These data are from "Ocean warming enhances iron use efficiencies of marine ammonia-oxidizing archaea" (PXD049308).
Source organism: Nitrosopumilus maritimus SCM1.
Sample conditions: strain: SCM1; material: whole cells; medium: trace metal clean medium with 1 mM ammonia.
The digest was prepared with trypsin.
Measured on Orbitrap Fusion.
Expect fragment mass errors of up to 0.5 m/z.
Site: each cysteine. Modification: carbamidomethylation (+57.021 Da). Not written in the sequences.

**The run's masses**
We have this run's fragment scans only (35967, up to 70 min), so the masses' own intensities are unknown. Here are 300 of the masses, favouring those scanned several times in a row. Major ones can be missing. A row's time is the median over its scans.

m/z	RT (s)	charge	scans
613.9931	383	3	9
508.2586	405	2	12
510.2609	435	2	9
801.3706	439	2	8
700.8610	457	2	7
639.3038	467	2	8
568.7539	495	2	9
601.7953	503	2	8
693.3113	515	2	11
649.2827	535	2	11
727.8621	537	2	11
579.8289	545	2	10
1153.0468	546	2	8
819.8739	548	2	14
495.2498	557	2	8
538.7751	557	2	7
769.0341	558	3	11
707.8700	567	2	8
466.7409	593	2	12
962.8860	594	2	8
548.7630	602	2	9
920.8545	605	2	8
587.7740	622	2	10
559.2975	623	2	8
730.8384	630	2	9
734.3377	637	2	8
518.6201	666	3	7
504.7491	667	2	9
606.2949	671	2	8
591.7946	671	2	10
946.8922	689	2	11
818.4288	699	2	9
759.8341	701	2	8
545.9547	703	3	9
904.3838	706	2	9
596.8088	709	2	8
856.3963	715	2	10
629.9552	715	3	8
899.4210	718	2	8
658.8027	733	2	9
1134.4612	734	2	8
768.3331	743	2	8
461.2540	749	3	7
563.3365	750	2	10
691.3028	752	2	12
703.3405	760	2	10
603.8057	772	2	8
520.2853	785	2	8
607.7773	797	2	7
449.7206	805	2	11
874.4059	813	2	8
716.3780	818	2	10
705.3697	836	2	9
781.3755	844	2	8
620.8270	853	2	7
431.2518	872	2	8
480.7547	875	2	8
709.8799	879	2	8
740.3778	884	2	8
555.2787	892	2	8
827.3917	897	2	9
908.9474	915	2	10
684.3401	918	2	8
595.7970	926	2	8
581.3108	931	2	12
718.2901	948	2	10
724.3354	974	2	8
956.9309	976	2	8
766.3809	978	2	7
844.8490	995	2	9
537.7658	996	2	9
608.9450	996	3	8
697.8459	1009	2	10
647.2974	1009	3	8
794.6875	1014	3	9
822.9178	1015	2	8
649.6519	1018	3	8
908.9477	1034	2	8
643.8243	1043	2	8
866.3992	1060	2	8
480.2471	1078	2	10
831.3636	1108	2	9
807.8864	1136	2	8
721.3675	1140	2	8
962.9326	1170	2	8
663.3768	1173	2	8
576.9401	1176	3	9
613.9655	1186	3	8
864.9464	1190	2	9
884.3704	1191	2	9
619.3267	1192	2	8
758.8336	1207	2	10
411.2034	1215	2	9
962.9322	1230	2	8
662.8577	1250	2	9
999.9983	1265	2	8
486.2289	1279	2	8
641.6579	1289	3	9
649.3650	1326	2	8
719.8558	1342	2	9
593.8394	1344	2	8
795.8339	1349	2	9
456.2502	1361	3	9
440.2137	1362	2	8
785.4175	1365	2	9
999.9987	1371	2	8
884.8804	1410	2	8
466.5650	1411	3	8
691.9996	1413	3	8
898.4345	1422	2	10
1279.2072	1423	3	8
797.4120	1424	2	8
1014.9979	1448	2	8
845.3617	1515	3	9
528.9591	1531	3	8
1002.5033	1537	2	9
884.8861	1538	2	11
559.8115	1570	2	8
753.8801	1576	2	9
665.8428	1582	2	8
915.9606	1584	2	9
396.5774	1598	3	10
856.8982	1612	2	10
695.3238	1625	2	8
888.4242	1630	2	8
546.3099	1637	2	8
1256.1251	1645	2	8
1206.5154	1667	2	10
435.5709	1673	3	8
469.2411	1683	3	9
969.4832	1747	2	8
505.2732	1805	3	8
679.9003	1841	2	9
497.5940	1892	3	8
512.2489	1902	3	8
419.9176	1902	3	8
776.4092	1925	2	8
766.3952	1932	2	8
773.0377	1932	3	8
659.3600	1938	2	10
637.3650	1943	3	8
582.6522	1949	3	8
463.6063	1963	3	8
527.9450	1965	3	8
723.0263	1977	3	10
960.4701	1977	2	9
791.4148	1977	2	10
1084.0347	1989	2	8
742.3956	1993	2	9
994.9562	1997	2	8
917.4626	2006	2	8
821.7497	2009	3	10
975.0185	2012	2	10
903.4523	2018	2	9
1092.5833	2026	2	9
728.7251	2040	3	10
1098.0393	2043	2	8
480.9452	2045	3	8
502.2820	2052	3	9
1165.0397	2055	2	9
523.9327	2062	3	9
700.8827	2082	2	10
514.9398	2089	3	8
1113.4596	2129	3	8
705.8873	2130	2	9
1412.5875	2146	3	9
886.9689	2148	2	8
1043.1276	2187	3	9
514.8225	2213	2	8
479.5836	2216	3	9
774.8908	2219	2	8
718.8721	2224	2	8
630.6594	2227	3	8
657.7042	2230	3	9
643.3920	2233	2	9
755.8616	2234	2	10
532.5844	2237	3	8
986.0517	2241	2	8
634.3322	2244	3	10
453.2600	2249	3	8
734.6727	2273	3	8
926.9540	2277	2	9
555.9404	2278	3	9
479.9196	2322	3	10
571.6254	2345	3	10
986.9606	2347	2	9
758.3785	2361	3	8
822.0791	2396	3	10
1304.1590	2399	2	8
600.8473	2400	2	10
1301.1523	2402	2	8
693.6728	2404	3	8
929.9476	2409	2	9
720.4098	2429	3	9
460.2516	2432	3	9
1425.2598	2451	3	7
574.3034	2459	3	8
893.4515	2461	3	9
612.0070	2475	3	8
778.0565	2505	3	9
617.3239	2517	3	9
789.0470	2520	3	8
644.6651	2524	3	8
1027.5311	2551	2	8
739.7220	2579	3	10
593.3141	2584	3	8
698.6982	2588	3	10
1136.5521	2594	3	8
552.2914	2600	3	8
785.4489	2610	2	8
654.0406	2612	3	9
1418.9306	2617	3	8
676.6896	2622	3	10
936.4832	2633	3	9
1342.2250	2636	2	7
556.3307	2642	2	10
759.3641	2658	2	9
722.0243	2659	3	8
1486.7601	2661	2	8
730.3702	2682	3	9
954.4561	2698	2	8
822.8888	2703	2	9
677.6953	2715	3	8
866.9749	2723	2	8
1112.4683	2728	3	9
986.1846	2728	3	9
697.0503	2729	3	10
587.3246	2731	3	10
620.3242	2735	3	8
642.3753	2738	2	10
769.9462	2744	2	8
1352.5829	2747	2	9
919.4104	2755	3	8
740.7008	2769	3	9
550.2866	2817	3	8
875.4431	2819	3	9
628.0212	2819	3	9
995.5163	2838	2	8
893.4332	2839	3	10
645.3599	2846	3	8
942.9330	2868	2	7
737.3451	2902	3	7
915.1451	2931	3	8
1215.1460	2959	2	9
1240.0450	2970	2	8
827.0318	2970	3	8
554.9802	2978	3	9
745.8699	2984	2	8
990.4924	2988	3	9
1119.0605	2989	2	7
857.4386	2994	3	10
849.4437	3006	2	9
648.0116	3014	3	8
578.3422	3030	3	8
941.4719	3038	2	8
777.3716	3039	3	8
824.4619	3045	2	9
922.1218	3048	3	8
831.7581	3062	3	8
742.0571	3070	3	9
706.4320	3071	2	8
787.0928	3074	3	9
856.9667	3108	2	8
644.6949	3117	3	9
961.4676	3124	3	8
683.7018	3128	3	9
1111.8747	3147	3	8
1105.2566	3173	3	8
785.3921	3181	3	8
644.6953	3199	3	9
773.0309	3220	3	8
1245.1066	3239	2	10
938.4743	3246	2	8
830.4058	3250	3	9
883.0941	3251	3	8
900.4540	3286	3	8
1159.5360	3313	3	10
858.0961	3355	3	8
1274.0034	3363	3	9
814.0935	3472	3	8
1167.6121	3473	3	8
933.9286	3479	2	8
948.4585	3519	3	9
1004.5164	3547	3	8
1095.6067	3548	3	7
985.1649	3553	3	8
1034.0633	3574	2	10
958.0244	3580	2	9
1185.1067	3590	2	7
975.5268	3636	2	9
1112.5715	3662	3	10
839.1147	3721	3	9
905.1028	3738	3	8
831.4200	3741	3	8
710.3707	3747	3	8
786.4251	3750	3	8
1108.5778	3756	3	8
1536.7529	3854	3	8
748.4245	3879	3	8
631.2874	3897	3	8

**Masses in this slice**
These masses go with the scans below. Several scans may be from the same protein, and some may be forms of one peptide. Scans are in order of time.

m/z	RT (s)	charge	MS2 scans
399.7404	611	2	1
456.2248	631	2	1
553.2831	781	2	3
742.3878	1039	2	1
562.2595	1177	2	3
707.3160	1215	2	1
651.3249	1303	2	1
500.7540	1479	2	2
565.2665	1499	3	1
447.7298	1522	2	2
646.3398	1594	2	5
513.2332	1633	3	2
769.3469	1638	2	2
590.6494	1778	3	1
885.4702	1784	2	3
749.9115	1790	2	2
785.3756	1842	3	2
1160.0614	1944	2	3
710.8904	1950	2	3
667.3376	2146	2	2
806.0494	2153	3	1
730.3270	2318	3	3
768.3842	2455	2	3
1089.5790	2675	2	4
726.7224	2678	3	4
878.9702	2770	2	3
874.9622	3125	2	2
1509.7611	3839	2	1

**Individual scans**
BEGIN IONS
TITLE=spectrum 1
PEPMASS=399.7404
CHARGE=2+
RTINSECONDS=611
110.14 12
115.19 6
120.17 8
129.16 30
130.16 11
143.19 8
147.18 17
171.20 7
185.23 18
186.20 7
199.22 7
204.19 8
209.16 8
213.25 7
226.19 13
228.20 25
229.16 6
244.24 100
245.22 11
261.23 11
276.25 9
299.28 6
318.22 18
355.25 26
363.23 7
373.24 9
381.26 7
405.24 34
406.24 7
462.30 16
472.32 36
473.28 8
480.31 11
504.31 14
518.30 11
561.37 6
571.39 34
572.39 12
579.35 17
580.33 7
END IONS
Best candidate: GGLVVEPK (firm)
Source protein: DNA polymerase (Nmar_0948, A9A2D3)
Ions assigned:
115.19 b2
129.16 y1-H2O
147.18 y1
226.19 y2-H2O
228.20 b3
244.24 y2
299.28 a4
355.25 y3-H2O
373.24 y3
472.32 y4
473.28 y4 isotope
571.39 y5
572.39 y5 isotope

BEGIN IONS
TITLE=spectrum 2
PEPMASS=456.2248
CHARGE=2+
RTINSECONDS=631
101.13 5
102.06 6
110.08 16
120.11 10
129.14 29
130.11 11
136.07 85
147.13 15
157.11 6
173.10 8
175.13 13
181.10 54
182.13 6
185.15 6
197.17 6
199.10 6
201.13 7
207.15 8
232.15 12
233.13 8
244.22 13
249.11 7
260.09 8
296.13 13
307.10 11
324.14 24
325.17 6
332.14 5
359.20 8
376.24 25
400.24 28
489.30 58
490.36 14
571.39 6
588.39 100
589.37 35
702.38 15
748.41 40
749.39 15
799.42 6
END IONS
Best candidate: YCVLSNR (firm)
Source protein: DNA polymerase (Nmar_0948, A9A2D3)
Ions assigned:
157.11 y1-H2O
175.13 y1
296.13 a2
307.10 b2-NH3
324.14 b2
359.20 y3-NH3
376.24 y3
489.30 y4
490.36 y4 isotope
571.39 y5-NH3
588.39 y5
589.37 y5 isotope
748.41 y6
749.39 y6 isotope

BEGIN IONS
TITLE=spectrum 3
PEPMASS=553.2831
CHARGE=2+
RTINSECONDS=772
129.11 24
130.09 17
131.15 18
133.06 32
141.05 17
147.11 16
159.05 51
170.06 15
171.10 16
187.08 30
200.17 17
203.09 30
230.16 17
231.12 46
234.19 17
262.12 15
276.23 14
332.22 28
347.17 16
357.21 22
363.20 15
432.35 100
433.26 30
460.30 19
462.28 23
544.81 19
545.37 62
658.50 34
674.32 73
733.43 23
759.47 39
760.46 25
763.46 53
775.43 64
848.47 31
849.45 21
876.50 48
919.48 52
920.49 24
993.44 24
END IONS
Best candidate: GECTILPTSK (firm)
Source protein: Small ribosomal subunit protein uS8 (rps8, A9A5I0)
Ions assigned:
129.11 y1-H2O
147.11 y1
159.05 a2
170.06 b2-NH3
187.08 b2
234.19 y2
347.17 b3
432.35 y4
433.26 y4 isotope
460.30 y8++
545.37 y5
658.50 y6
674.32 b6
759.47 y7
760.46 y7 isotope
919.48 y8
920.49 y8 isotope

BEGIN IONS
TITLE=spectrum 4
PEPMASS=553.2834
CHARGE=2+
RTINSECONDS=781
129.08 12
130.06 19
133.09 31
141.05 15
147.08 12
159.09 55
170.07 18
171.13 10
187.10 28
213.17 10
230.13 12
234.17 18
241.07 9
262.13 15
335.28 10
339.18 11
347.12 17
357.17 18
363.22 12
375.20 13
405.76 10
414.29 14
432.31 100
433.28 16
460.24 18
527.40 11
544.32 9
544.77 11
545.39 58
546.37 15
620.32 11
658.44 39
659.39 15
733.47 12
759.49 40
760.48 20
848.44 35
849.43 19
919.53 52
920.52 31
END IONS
The same precursor as scan 3 and at about the same time. Recurring here: scan 3's y1, y2, y4, y5, y6, y7, y8 and y8++.
Best candidate: GECTILPTSK (firm)
Source protein: Small ribosomal subunit protein uS8 (rps8, A9A5I0)
Ions assigned:
129.08 y1-H2O
130.06 y1-NH3
147.08 y1
159.09 a2
187.10 b2
234.17 y2
335.28 y3
347.12 b3
414.29 y4-H2O
432.31 y4
433.28 y4 isotope
460.24 y8++
544.32 precursor-H2O++
545.39 y5
546.37 y5 isotope
658.44 y6
659.39 y6 isotope
759.49 y7
760.48 y7 isotope
919.53 y8
920.52 y8 isotope

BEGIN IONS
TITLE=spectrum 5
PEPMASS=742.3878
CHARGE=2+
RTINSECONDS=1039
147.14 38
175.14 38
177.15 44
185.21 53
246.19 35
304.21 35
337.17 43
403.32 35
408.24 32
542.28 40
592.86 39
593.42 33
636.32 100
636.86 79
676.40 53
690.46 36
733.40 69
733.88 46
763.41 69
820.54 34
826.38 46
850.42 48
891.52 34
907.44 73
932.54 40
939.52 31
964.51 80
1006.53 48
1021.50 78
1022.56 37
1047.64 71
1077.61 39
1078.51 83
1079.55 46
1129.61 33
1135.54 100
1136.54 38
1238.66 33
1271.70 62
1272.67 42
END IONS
Best candidate: IVSHDLEISDEVK (firm)
Source protein: DNA polymerase (Nmar_0948, A9A2D3)
Ions assigned:
147.14 y1
185.21 a2
246.19 y2
592.86 y10++
636.32 y11++
690.46 y6
733.40 precursor-H2O++
907.44 b8
932.54 y8
1047.64 y9
1238.66 b11
1271.70 y11
1272.67 y11 isotope

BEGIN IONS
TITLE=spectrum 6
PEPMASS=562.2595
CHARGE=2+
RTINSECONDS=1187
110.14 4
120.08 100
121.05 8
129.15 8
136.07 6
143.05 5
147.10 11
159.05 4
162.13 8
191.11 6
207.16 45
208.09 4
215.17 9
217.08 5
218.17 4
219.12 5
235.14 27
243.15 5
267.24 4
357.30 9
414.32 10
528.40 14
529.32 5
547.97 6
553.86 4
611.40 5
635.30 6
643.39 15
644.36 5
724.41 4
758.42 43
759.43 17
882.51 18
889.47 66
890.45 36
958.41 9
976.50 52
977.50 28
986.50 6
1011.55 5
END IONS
Best candidate: FSMDDNGPLK (firm)
Source protein: dolichyl-phosphooligosaccharide-protein glycotransferase (Nmar_0075, A9A114)
Ions assigned:
129.15 y1-H2O
147.10 y1
207.16 a2
217.08 b2-H2O
235.14 b2
243.15 y2-NH3
357.30 y3
414.32 y4
528.40 y5
529.32 y5 isotope
643.39 y6
644.36 y6 isotope
758.42 y7
759.43 y7 isotope
889.47 y8
890.45 y8 isotope
958.41 y9-H2O
976.50 y9

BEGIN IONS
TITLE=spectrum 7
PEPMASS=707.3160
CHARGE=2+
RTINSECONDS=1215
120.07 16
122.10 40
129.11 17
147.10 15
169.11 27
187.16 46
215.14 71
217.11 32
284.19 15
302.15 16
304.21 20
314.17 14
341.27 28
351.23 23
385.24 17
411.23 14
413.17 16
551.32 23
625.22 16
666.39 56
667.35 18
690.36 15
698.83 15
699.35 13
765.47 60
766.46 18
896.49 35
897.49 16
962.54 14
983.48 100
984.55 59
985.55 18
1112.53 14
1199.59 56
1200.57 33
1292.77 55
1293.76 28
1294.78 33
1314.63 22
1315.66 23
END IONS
Best candidate: VDSESMVDAEGFK (firm)
Source protein: DNA polymerase (Nmar_0948, A9A2D3)
Ions assigned:
120.07 imm F
129.11 y1-H2O
147.10 y1
187.16 a2
215.14 b2
284.19 b3-H2O
302.15 b3
351.23 y3
413.17 b4-H2O
551.32 y5
666.39 y6
667.35 y6 isotope
765.47 y7
766.46 y7 isotope
896.49 y8
897.49 y8 isotope
983.48 y9
984.55 y9 isotope
1112.53 y10
1199.59 y11
1200.57 y11 isotope
1314.63 y12

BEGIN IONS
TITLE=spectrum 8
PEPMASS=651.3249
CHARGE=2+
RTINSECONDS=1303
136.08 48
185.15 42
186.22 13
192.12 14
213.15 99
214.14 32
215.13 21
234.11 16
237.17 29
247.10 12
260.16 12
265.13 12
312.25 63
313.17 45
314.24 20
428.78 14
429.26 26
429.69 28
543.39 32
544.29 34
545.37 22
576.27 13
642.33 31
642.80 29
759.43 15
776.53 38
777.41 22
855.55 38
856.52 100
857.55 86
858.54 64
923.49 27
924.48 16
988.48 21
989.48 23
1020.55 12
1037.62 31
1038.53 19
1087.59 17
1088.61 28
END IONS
Best candidate: YTNFSLNEVSK (firm)
Source protein: DNA polymerase (Nmar_0948, A9A2D3)
Ions assigned:
234.11 y2
237.17 a2
247.10 b2-H2O
265.13 b2
576.27 y5
642.33 precursor-H2O++
759.43 y7-NH3
776.53 y7
777.41 y7 isotope
923.49 y8
924.48 y8 isotope
1020.55 y9-NH3
1037.62 y9
1038.53 y9 isotope

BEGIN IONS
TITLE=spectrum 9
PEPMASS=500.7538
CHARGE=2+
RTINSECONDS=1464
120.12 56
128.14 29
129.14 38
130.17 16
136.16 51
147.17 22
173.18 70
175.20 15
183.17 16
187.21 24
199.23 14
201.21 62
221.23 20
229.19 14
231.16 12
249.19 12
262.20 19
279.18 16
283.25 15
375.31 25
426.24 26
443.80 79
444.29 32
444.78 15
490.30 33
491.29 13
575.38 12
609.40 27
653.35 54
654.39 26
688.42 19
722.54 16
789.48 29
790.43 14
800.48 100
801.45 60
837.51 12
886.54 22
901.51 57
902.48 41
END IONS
Best candidate: VTFYDLDK (firm)
Source protein: DNA polymerase (Nmar_0948, A9A2D3)
Ions assigned:
120.12 imm F
129.14 y1-H2O
136.16 imm Y
147.17 y1
173.18 a2
183.17 b2-H2O
201.21 b2
262.20 y2
375.31 y3
490.30 y4
491.29 y4 isotope
653.35 y5
654.39 y5 isotope
800.48 y6
801.45 y6 isotope
901.51 y7
902.48 y7 isotope

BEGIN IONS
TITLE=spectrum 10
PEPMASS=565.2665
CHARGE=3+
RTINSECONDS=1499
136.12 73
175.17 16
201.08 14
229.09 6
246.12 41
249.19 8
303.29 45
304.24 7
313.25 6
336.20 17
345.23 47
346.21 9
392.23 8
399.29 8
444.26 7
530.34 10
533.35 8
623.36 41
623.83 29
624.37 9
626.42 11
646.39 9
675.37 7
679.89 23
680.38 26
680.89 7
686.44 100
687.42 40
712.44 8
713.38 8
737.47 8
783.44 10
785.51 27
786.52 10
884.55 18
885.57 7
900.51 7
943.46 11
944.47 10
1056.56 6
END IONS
Best candidate: DGYIGEFEHIDDKR (firm)
Source protein: Small ribosomal subunit protein uS8 (rps8, A9A5I0)
Ions assigned:
136.12 imm Y
175.17 y1
303.29 y2
336.20 b3
530.34 y8++
533.35 y4
623.36 y10++
646.39 y5
679.89 y11++
783.44 y6

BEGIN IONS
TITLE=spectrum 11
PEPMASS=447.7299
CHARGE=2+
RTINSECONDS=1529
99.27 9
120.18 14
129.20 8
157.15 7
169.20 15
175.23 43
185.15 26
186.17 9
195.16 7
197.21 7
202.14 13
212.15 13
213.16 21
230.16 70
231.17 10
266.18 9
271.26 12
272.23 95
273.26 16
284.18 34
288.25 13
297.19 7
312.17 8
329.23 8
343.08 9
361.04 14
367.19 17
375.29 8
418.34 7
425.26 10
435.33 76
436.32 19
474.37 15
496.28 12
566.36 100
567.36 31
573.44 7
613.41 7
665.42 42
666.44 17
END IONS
Best candidate: DNVMFLR (firm)
Source protein: Thaumarchaeosortase (Nmar_0641, A9A3A8)
Ions assigned:
120.18 imm F
157.15 y1-H2O
175.23 y1
202.14 a2
212.15 b2-H2O
213.16 b2-NH3
230.16 b2
271.26 y2-NH3
288.25 y2
312.17 b3-NH3
329.23 b3
418.34 y3-NH3
435.33 y3
436.32 y3 isotope
566.36 y4
567.36 y4 isotope
665.42 y5
666.44 y5 isotope

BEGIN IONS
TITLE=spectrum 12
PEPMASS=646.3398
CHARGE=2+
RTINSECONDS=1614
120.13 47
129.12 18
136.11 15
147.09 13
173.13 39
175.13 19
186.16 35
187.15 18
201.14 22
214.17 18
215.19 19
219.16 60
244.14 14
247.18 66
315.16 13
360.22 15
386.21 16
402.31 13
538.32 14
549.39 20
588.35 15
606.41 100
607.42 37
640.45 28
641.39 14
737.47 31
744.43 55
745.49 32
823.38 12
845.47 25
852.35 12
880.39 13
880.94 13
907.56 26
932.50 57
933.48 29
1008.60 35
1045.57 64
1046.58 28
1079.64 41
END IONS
Best candidate: VFLSTPEQGWK (firm)
Source protein: dolichyl-phosphooligosaccharide-protein glycotransferase (Nmar_0075, A9A114)
Ions assigned:
120.13 imm F
129.12 y1-H2O
147.09 y1
219.16 a2
247.18 b2
315.16 y2-H2O or y5-H2O++
360.22 b3
744.43 y6
745.49 y6 isotope
845.47 y7
932.50 y8
933.48 y8 isotope
1045.57 y9
1046.58 y9 isotope

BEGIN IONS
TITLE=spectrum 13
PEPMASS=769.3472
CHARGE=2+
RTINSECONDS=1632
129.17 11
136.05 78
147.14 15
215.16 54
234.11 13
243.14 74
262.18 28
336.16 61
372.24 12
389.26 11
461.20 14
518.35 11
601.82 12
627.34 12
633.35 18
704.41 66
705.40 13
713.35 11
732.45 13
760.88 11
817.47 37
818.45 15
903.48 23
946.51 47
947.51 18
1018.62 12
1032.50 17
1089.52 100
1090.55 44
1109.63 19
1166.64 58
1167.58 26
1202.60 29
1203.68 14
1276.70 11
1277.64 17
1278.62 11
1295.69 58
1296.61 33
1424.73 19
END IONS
Compared with scan 10, the neutral mass is about 156.10 Da lighter. Shared peaks include that scan's b3. Moved by the same mass, divided by the ion's charge: scan 10's y2 to 147.14 (y1 here), y6 to 627.34 (y5 here), y11++ to 601.82 (y10++ here).
Best candidate: DGYIGEFEHIDDK (firm)
Source protein: Small ribosomal subunit protein uS8 (rps8, A9A5I0)
Ions assigned:
129.17 y1-H2O
136.05 imm Y
147.14 y1
262.18 y2
336.16 b3
601.82 y10++
627.34 y5
903.48 y7
1032.50 y8
1089.52 y9
1090.55 y9 isotope
1202.60 y10
1203.68 y10 isotope
1276.70 b11

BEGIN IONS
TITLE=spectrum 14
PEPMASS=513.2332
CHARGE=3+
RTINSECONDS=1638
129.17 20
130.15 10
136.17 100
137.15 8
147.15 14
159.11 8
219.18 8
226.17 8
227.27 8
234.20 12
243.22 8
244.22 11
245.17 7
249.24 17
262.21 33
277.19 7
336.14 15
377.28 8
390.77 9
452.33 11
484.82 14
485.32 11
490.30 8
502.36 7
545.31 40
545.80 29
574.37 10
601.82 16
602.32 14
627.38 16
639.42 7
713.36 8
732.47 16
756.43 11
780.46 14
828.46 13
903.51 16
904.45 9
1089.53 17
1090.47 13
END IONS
The same neutral mass as scan 13, at another charge and at about the same time. The peaks in common include scan 13's b3, y1, y2, y5, y7, y9 and y10++.
Best candidate: DGYIGEFEHIDDK (firm)
Source protein: Small ribosomal subunit protein uS8 (rps8, A9A5I0)
Ions assigned:
129.17 y1-H2O
136.17 imm Y
147.15 y1
244.22 y2-H2O
262.21 y2
336.14 b3
377.28 y3
452.33 y7++
490.30 y4
545.31 y9++
601.82 y10++
627.38 y5
756.43 y6
903.51 y7
904.45 y7 isotope
1089.53 y9
1090.47 y9 isotope

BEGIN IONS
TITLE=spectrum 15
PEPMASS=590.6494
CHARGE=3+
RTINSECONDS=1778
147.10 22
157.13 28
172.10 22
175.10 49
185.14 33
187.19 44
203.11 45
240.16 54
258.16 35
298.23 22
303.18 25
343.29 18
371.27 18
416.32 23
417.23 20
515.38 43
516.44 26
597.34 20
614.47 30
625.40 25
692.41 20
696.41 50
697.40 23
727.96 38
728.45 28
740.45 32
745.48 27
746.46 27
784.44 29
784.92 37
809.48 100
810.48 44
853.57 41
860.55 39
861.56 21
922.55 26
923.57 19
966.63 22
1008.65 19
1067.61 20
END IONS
Best candidate: TTLADNSTLIDHVIEK (firm)
Source protein: dolichyl-phosphooligosaccharide-protein glycotransferase (Nmar_0075, A9A114)
Ions assigned:
147.10 y1
175.10 a2
185.14 b2-H2O
203.11 b2
298.23 b3-H2O
625.40 y5
692.41 y12++
727.96 y13++
740.45 y6
784.44 y14++
853.57 y7
966.63 y8
1067.61 y9

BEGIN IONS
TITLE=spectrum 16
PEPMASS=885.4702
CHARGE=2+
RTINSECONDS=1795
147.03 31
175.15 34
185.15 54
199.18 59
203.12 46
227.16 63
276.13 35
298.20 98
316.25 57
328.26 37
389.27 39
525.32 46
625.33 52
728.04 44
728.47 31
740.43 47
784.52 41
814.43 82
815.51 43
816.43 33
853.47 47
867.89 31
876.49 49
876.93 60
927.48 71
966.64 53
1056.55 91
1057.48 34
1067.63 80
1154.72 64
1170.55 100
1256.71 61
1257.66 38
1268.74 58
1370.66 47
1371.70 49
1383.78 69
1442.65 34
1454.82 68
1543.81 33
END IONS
Same neutral mass as scan 15, in a different charge state and at about the same time. The peaks in common include scan 15's y1, y5, y6, y7, y8, y9, y13++ and y14++.
Best candidate: TTLADNSTLIDHVIEK (firm)
Source protein: dolichyl-phosphooligosaccharide-protein glycotransferase (Nmar_0075, A9A114)
Ions assigned:
147.03 y1
175.15 a2
185.15 b2-H2O
203.12 b2
276.13 y2
298.20 b3-H2O
316.25 b3
389.27 y3
625.33 y5
728.04 y13++
740.43 y6
784.52 y14++
853.47 y7
876.49 precursor-H2O++
966.64 y8
1067.63 y9
1154.72 y10
1268.74 y11
1383.78 y12
1454.82 y13

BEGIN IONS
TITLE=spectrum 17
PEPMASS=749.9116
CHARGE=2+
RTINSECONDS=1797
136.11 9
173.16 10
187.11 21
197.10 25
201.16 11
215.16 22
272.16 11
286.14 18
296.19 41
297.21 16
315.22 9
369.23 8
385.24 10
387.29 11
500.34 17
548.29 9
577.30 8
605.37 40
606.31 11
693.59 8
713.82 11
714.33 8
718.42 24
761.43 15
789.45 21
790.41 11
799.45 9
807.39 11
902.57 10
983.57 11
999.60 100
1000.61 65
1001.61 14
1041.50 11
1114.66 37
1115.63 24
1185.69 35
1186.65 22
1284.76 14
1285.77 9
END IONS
Best candidate: ITVADPLAIGGTAGDK (firm)
Source protein: DNA polymerase (Nmar_0948, A9A2D3)
Ions assigned:
187.11 a2
197.10 b2-H2O
215.16 b2
286.14 a3
296.19 b3-H2O
385.24 b4
500.34 b5
548.29 y6
605.37 y7
606.31 y7 isotope
693.59 y15++
718.42 y8
789.45 y9
790.41 y9 isotope
902.57 y10
999.60 y11
1000.61 y11 isotope
1114.66 y12
1115.63 y12 isotope
1185.69 y13
1186.65 y13 isotope
1284.76 y14
1285.77 y14 isotope

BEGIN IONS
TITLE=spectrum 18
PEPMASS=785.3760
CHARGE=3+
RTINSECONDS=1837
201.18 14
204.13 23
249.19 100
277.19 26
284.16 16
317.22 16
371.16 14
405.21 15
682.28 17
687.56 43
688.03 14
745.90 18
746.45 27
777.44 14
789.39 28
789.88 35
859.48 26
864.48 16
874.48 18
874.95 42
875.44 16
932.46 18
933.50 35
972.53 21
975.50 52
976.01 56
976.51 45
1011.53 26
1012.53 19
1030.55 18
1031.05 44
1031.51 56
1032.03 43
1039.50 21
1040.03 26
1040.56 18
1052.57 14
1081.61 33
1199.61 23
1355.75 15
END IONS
Best candidate: YLQSDGISGTDHFWNNTTLGK (good)
Source protein: dolichyl-phosphooligosaccharide-protein glycotransferase (Nmar_0075, A9A114)
Ions assigned:
204.13 y2
249.19 a2
277.19 b2
317.22 y3
405.21 b3
745.90 y13++
777.44 b7
789.39 y14++
864.48 b8
874.48 y16++
933.50 y8
975.50 y18++
1030.55 y19-H2O++
1039.50 y19++
1199.61 y10-H2O

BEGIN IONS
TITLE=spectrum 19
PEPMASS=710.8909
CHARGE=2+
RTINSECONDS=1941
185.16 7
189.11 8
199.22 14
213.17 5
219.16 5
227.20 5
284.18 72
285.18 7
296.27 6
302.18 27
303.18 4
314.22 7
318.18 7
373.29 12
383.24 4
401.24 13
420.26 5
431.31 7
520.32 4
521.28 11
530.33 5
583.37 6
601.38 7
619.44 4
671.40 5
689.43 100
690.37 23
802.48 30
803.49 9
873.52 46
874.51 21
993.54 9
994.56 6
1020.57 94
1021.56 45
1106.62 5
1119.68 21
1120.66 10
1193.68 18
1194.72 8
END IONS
Best candidate: STLVFALPATGSEK (firm)
Source protein: Vacuolar H+transporting two-sector ATPase F subunit (Nmar_1080, A9A4J8)
Ions assigned:
189.11 b2
284.18 b3-H2O
302.18 b3
373.29 a4
383.24 b4-H2O
401.24 b4
420.26 y4
520.32 a5
521.28 y5
530.33 b5-H2O
601.38 b6-H2O
619.44 b6
671.40 y7-H2O
689.43 y7
690.37 y7 isotope
802.48 y8
803.49 y8 isotope
873.52 y9
874.51 y9 isotope
1020.57 y10
1021.56 y10 isotope
1119.68 y11
1120.66 y11 isotope

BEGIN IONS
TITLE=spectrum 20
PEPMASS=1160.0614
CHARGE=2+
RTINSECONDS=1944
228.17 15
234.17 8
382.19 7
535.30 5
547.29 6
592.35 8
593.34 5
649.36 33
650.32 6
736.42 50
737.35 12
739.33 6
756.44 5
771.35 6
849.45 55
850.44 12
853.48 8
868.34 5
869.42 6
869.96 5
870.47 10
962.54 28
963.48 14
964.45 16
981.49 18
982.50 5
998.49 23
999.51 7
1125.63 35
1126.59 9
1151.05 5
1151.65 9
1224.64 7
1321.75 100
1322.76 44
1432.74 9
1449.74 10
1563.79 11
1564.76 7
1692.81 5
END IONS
Best candidate: LNLDGNENQPVYILSGGGDESK (firm)
Source protein: dolichyl-phosphooligosaccharide-protein glycotransferase (Nmar_0075, A9A114)
Ions assigned:
228.17 b2
234.17 y2
535.30 y5
592.35 y6
649.36 y7
650.32 y7 isotope
736.42 y8
737.35 y8 isotope
739.33 b7-NH3
756.44 b7
849.45 y9
850.44 y9 isotope
853.48 b8-NH3
870.47 b8
962.54 y10
963.48 y10 isotope
981.49 b9-NH3
982.50 b9-NH3 isotope
998.49 b9
999.51 b9 isotope
1125.63 y11
1126.59 y11 isotope
1151.05 precursor-H2O++
1224.64 y12
1321.75 y13
1322.76 y13 isotope
1432.74 y14-NH3
1449.74 y14
1563.79 y15
1564.76 y15 isotope
1692.81 y16

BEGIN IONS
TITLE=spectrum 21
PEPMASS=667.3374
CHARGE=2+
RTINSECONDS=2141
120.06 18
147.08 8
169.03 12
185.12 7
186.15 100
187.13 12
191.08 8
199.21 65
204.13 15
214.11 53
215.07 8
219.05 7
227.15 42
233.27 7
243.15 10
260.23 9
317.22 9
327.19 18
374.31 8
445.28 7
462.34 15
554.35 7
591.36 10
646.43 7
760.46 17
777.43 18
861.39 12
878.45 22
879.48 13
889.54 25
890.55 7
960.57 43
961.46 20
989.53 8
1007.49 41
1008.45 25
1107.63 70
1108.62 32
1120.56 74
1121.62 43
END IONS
Best candidate: NVIETWESDIK (firm)
Source protein: DNA polymerase (Nmar_0948, A9A2D3)
Ions assigned:
147.08 y1
186.15 a2
214.11 b2
243.15 y2-NH3
260.23 y2
327.19 b3
445.28 y4-NH3
462.34 y4
591.36 y5
760.46 y6-NH3
777.43 y6
861.39 y7-NH3
878.45 y7
879.48 y7 isotope
989.53 y8-H2O
1007.49 y8
1008.45 y8 isotope
1120.56 y9
1121.62 y9 isotope

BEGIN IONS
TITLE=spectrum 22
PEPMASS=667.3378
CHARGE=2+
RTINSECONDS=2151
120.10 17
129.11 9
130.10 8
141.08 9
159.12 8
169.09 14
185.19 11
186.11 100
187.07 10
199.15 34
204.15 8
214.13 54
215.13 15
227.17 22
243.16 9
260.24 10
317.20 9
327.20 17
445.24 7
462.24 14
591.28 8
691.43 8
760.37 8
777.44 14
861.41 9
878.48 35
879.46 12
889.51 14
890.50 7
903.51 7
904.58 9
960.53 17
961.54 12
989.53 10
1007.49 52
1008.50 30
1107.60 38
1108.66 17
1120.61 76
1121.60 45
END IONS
Same precursor as scan 21 and at about the same time. The peaks in common include that scan's b3, y2, y4, y5, y6, y7, y8 and y9.
Best candidate: NVIETWESDIK (firm)
Source protein: DNA polymerase (Nmar_0948, A9A2D3)
Ions assigned:
129.11 y1-H2O
159.12 imm W
186.11 a2
214.13 b2
243.16 y2-NH3
260.24 y2
327.20 b3
445.24 y4-NH3
462.24 y4
591.28 y5
760.37 y6-NH3
777.44 y6
861.41 y7-NH3
878.48 y7
879.46 y7 isotope
989.53 y8-H2O
1007.49 y8
1008.50 y8 isotope
1120.61 y9
1121.60 y9 isotope

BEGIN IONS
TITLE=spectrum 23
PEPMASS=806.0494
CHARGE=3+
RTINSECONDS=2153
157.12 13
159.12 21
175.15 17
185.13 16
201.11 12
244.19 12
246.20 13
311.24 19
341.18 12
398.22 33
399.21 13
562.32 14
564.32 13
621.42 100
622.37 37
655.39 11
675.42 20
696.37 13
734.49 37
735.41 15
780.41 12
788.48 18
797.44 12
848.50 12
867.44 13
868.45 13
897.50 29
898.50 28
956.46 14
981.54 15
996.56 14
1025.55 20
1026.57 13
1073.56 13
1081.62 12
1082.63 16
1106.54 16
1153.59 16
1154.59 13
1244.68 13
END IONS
Best candidate: VKTDEFNNWEQQYLPAYDR (good)
Source protein: Small ribosomal subunit protein uS8 (rps8, A9A5I0)
Ions assigned:
157.12 y1-H2O
159.12 imm W
175.15 y1
311.24 b3-H2O or y5++
621.42 y5
622.37 y5 isotope
696.37 b11++
734.49 y6
735.41 y6 isotope
897.50 y7
1025.55 y8
1026.57 y8 isotope
1153.59 y9
1154.59 y9 isotope

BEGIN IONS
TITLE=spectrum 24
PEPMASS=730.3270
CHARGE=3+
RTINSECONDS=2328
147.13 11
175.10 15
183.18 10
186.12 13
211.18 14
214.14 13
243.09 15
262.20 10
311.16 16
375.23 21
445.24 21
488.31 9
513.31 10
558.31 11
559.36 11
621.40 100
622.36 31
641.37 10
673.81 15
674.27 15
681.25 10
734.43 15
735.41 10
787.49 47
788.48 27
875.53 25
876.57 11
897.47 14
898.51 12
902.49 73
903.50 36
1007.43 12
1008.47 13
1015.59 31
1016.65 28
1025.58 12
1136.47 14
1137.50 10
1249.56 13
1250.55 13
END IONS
Relative to scan 23, this peptide measures about 227.17 Da lighter. The peaks in common include scan 23's y1, y5, y6, y7 and y8.
Best candidate: TDEFNNWEQQYLPAYDR (good)
Source protein: Small ribosomal subunit protein uS8 (rps8, A9A5I0)
Ions assigned:
175.10 y1
311.16 y5++
513.31 y8++
621.40 y5
622.36 y5 isotope
734.43 y6
897.47 y7
1025.58 y8

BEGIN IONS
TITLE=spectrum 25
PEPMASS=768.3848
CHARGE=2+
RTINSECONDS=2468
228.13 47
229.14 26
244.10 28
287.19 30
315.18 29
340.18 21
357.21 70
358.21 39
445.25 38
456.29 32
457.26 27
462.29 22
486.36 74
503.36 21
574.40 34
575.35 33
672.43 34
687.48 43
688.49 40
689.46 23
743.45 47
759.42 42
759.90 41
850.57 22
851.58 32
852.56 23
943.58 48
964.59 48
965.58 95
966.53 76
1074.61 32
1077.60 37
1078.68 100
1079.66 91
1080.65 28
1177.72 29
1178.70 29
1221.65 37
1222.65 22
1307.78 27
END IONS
Best candidate: QWFMSIAGEPLEK (firm)
Source protein: dolichyl-phosphooligosaccharide-protein glycotransferase (Nmar_0075, A9A114)
Ions assigned:
287.19 a2
315.18 b2
445.25 b3-NH3
462.29 b3
486.36 y4
672.43 y6
743.45 y7
759.42 precursor-H2O++
943.58 y9
1074.61 y10
1221.65 y11
1222.65 y11 isotope

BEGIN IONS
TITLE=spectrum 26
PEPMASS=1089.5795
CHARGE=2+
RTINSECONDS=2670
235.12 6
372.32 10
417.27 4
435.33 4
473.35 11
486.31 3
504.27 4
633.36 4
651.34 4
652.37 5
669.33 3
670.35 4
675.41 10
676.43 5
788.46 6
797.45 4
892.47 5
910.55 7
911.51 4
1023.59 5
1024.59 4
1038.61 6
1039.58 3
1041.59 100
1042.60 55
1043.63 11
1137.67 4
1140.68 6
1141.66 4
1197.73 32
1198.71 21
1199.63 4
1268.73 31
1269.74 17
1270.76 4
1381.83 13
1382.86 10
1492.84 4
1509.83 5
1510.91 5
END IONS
Best candidate: SFVTSFQLAGVPGVISDTPQK (firm)
Source protein: Vacuolar H+transporting two-sector ATPase F subunit (Nmar_1080, A9A4J8)
Ions assigned:
235.12 b2
372.32 y3
417.27 b4-H2O
435.33 b4
473.35 y4
504.27 b5-H2O
651.34 b6-H2O
652.37 b6-NH3
669.33 b6
675.41 y6
676.43 y6 isotope
788.46 y7
797.45 b7
892.47 b8-H2O
910.55 b8
911.51 b8 isotope
1023.59 y10-H2O
1038.61 b10
1039.58 b10 isotope
1041.59 y10
1042.60 y10 isotope
1137.67 b11
1140.68 y11
1141.66 y11 isotope
1197.73 y12
1198.71 y12 isotope
1268.73 y13
1269.74 y13 isotope
1381.83 y14
1382.86 y14 isotope
1492.84 y15-NH3
1509.83 y15
1510.91 y15 isotope

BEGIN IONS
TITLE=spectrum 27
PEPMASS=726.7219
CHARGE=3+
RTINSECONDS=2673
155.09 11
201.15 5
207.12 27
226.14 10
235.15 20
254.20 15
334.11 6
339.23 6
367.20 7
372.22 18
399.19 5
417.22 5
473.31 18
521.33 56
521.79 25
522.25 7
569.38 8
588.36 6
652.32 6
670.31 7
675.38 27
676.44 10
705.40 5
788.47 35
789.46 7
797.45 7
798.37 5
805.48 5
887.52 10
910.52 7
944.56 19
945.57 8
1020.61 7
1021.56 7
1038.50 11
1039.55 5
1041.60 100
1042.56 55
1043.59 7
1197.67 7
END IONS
The same neutral mass as scan 26, at another charge and at about the same time. Recurring here: scan 26's b8, b10, y3, y4, y6, y7, y10 and y12.
Best candidate: SFVTSFQLAGVPGVISDTPQK (firm)
Source protein: Vacuolar H+transporting two-sector ATPase F subunit (Nmar_1080, A9A4J8)
Ions assigned:
207.12 a2
235.15 b2
334.11 b3
372.22 y3
399.19 b7++
417.22 b4-H2O
473.31 y4
521.33 y10++
569.38 b11++
588.36 y5
675.38 y6
676.44 y6 isotope
788.47 y7
789.46 y7 isotope
797.45 b7
798.37 b7 isotope
887.52 y8
910.52 b8
944.56 y9
945.57 y9 isotope
1020.61 b10-H2O
1021.56 b10-NH3
1038.50 b10
1039.55 b10 isotope
1041.60 y10
1042.56 y10 isotope
1197.67 y12

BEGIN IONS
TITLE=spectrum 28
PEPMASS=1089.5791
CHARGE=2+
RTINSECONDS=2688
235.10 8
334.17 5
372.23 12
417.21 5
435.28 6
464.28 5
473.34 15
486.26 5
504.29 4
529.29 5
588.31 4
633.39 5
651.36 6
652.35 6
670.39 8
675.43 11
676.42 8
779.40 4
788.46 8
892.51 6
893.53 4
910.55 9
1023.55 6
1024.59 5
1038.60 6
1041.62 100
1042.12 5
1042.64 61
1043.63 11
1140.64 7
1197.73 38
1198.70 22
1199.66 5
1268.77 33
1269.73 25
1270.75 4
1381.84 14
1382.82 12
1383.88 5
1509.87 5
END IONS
Same neutral mass as scan 27, in a different charge state and at about the same time. Recurring here: that scan's b10, y3, y4, y5, y6, y7, y10 and y12.
Best candidate: SFVTSFQLAGVPGVISDTPQK (firm)
Source protein: Vacuolar H+transporting two-sector ATPase F subunit (Nmar_1080, A9A4J8)
Ions assigned:
235.10 b2
334.17 b3
372.23 y3
417.21 b4-H2O
435.28 b4
473.34 y4
504.29 b5-H2O
588.31 y5
651.36 b6-H2O
652.35 b6-NH3
675.43 y6
779.40 b7-H2O
788.46 y7
892.51 b8-H2O
910.55 b8
1023.55 y10-H2O
1038.60 b10
1041.62 y10
1140.64 y11
1197.73 y12
1198.70 y12 isotope
1268.77 y13
1269.73 y13 isotope
1381.84 y14
1382.82 y14 isotope
1509.87 y15

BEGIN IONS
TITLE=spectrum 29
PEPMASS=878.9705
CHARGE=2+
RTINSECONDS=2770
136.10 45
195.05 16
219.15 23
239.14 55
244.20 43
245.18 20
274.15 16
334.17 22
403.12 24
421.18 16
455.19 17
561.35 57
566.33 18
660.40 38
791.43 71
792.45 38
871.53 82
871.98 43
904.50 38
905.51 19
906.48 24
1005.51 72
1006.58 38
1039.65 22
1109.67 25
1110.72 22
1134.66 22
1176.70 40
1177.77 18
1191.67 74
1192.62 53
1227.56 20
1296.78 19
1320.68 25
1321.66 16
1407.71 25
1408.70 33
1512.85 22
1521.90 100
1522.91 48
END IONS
Best candidate: FVSEWADLLNQPIPK (tentative)
Source protein: DNA polymerase (Nmar_0948, A9A2D3), if the peptide is right
Ions assigned:
219.15 a2
244.20 y2
334.17 b3

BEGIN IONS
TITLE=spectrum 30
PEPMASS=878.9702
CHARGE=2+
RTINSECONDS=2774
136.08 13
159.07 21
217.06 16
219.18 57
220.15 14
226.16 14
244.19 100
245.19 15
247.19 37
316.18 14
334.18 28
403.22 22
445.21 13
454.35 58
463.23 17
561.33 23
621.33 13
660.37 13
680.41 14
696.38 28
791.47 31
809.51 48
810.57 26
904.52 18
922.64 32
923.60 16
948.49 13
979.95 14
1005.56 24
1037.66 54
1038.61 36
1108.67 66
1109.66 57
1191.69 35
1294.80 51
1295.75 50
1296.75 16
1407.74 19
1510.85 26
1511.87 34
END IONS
Best candidate: FVSEWADLLNQPIPK (firm)
Source protein: DNA polymerase (Nmar_0948, A9A2D3)
Ions assigned:
159.07 imm W
219.18 a2
226.16 y2-H2O
244.19 y2
247.19 b2
316.18 b3-H2O
334.18 b3
445.21 b4-H2O
454.35 y4
463.23 b4
621.33 a5
696.38 y6
809.51 y7
810.57 y7 isotope
922.64 y8
923.60 y8 isotope
948.49 b8
1037.66 y9
1038.61 y9 isotope
1108.67 y10
1109.66 y10 isotope
1294.80 y11
1295.75 y11 isotope
1510.85 y13

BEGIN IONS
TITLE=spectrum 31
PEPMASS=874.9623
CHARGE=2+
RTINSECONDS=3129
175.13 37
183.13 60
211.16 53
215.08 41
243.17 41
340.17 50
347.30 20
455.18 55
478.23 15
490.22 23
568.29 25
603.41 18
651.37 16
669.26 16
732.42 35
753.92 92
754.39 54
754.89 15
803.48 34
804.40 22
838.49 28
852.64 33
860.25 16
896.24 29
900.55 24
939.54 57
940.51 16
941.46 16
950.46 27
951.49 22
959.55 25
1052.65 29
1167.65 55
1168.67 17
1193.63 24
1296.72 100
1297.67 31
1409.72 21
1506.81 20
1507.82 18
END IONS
Best candidate: EIPLEDLTFNVMLSK (firm)
Source protein: DNA polymerase (Nmar_0948, A9A2D3)
Ions assigned:
215.08 a2
243.17 b2
340.17 b3
347.30 y3
478.23 y4
669.26 a6
753.92 y13++
838.49 y7
939.54 y8
940.51 y8 isotope
1052.65 y9
1167.65 y10
1168.67 y10 isotope
1296.72 y11
1297.67 y11 isotope
1409.72 y12
1506.81 y13
1507.82 y13 isotope

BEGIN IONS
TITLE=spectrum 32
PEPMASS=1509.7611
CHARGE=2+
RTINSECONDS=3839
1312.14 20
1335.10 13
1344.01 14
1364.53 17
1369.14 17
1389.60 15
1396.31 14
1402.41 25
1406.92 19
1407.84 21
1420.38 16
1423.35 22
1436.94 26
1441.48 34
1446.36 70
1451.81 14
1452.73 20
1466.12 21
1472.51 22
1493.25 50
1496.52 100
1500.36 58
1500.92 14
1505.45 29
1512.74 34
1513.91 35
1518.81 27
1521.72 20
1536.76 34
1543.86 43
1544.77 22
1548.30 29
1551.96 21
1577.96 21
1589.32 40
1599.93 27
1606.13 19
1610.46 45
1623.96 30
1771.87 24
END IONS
Best candidate: LTDDSDVGLVLVSDDITESINDELTALR (tentative)
Source protein: Vacuolar H+transporting two-sector ATPase F subunit (Nmar_1080, A9A4J8), if the peptide is right
Ions assigned:
1500.36 precursor-H2O++

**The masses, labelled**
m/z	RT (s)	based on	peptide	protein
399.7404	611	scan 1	GGLVVEPK	DNA polymerase (A9A2D3)
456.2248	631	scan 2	YCVLSNR	DNA polymerase (A9A2D3)
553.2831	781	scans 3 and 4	GECTILPTSK	rps8
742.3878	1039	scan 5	IVSHDLEISDEVK	DNA polymerase (A9A2D3)
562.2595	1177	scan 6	FSMDDNGPLK	dolichyl-phosphooligosaccharide-protein glycotransferase (A9A114)
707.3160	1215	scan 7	VDSESMVDAEGFK	DNA polymerase (A9A2D3)
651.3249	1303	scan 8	YTNFSLNEVSK	DNA polymerase (A9A2D3)
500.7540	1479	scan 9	VTFYDLDK	DNA polymerase (A9A2D3)
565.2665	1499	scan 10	DGYIGEFEHIDDKR	rps8
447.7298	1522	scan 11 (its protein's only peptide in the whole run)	DNVMFLR	Thaumarchaeosortase (A9A3A8) (rests on one peptide)
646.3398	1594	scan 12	VFLSTPEQGWK	dolichyl-phosphooligosaccharide-protein glycotransferase (A9A114)
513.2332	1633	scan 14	DGYIGEFEHIDDK	rps8
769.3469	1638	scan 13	DGYIGEFEHIDDK	rps8
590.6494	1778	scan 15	TTLADNSTLIDHVIEK	dolichyl-phosphooligosaccharide-protein glycotransferase (A9A114)
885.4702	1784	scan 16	TTLADNSTLIDHVIEK	dolichyl-phosphooligosaccharide-protein glycotransferase (A9A114)
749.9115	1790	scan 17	ITVADPLAIGGTAGDK	DNA polymerase (A9A2D3)
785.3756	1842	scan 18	YLQSDGISGTDHFWNNTTLGK	dolichyl-phosphooligosaccharide-protein glycotransferase (A9A114)
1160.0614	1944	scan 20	LNLDGNENQPVYILSGGGDESK	dolichyl-phosphooligosaccharide-protein glycotransferase (A9A114)
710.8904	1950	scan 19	STLVFALPATGSEK	Vacuolar H+transporting two-sector ATPase F subunit (A9A4J8)
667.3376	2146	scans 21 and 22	NVIETWESDIK	DNA polymerase (A9A2D3)
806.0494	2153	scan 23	VKTDEFNNWEQQYLPAYDR	rps8
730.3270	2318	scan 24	TDEFNNWEQQYLPAYDR	rps8
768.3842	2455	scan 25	QWFMSIAGEPLEK	dolichyl-phosphooligosaccharide-protein glycotransferase (A9A114)
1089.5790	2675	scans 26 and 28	SFVTSFQLAGVPGVISDTPQK	Vacuolar H+transporting two-sector ATPase F subunit (A9A4J8)
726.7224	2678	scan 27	SFVTSFQLAGVPGVISDTPQK	Vacuolar H+transporting two-sector ATPase F subunit (A9A4J8)
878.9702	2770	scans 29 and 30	FVSEWADLLNQPIPK	DNA polymerase (A9A2D3)
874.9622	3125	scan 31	EIPLEDLTFNVMLSK	DNA polymerase (A9A2D3)
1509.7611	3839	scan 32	LTDDSDVGLVLVSDDITESINDELTALR (uncertain)	Vacuolar H+transporting two-sector ATPase F subunit (A9A4J8), if the peptide is right

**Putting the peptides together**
- Scans 1, 2, 5, 7, 8, 9, 17, 21, 22, 30 and 31: 10 peptides of DNA polymerase (Nmar_0948, A9A2D3). These scans cover residues 96-111, 115-125, 149-161, 172-184, 186-200, 262-269, 351-361, 473-480, 666-672 and 743-757 of its 852 residues. Scan 29 may belong here too.
- Scans 3, 4, 10, 13, 14, 23 and 24: 5 peptides of Small ribosomal subunit protein uS8 (rps8, A9A5I0). These scans cover residues 23-32, 44-57 and 81-99 of its 130 residues.
- Scans 6, 12, 15, 16, 18, 20 and 25: 6 peptides of dolichyl-phosphooligosaccharide-protein glycotransferase (Nmar_0075, A9A114). These scans cover residues 532-547, 551-561, 580-601, 603-636 and 671-680 of its 712 residues.
- Scans 19, 26, 27 and 28: 2 peptides of Vacuolar H+transporting two-sector ATPase F subunit (Nmar_1080, A9A4J8). These scans cover residues 10-30 and 69-82 of its 97 residues. Scan 32 may belong here too.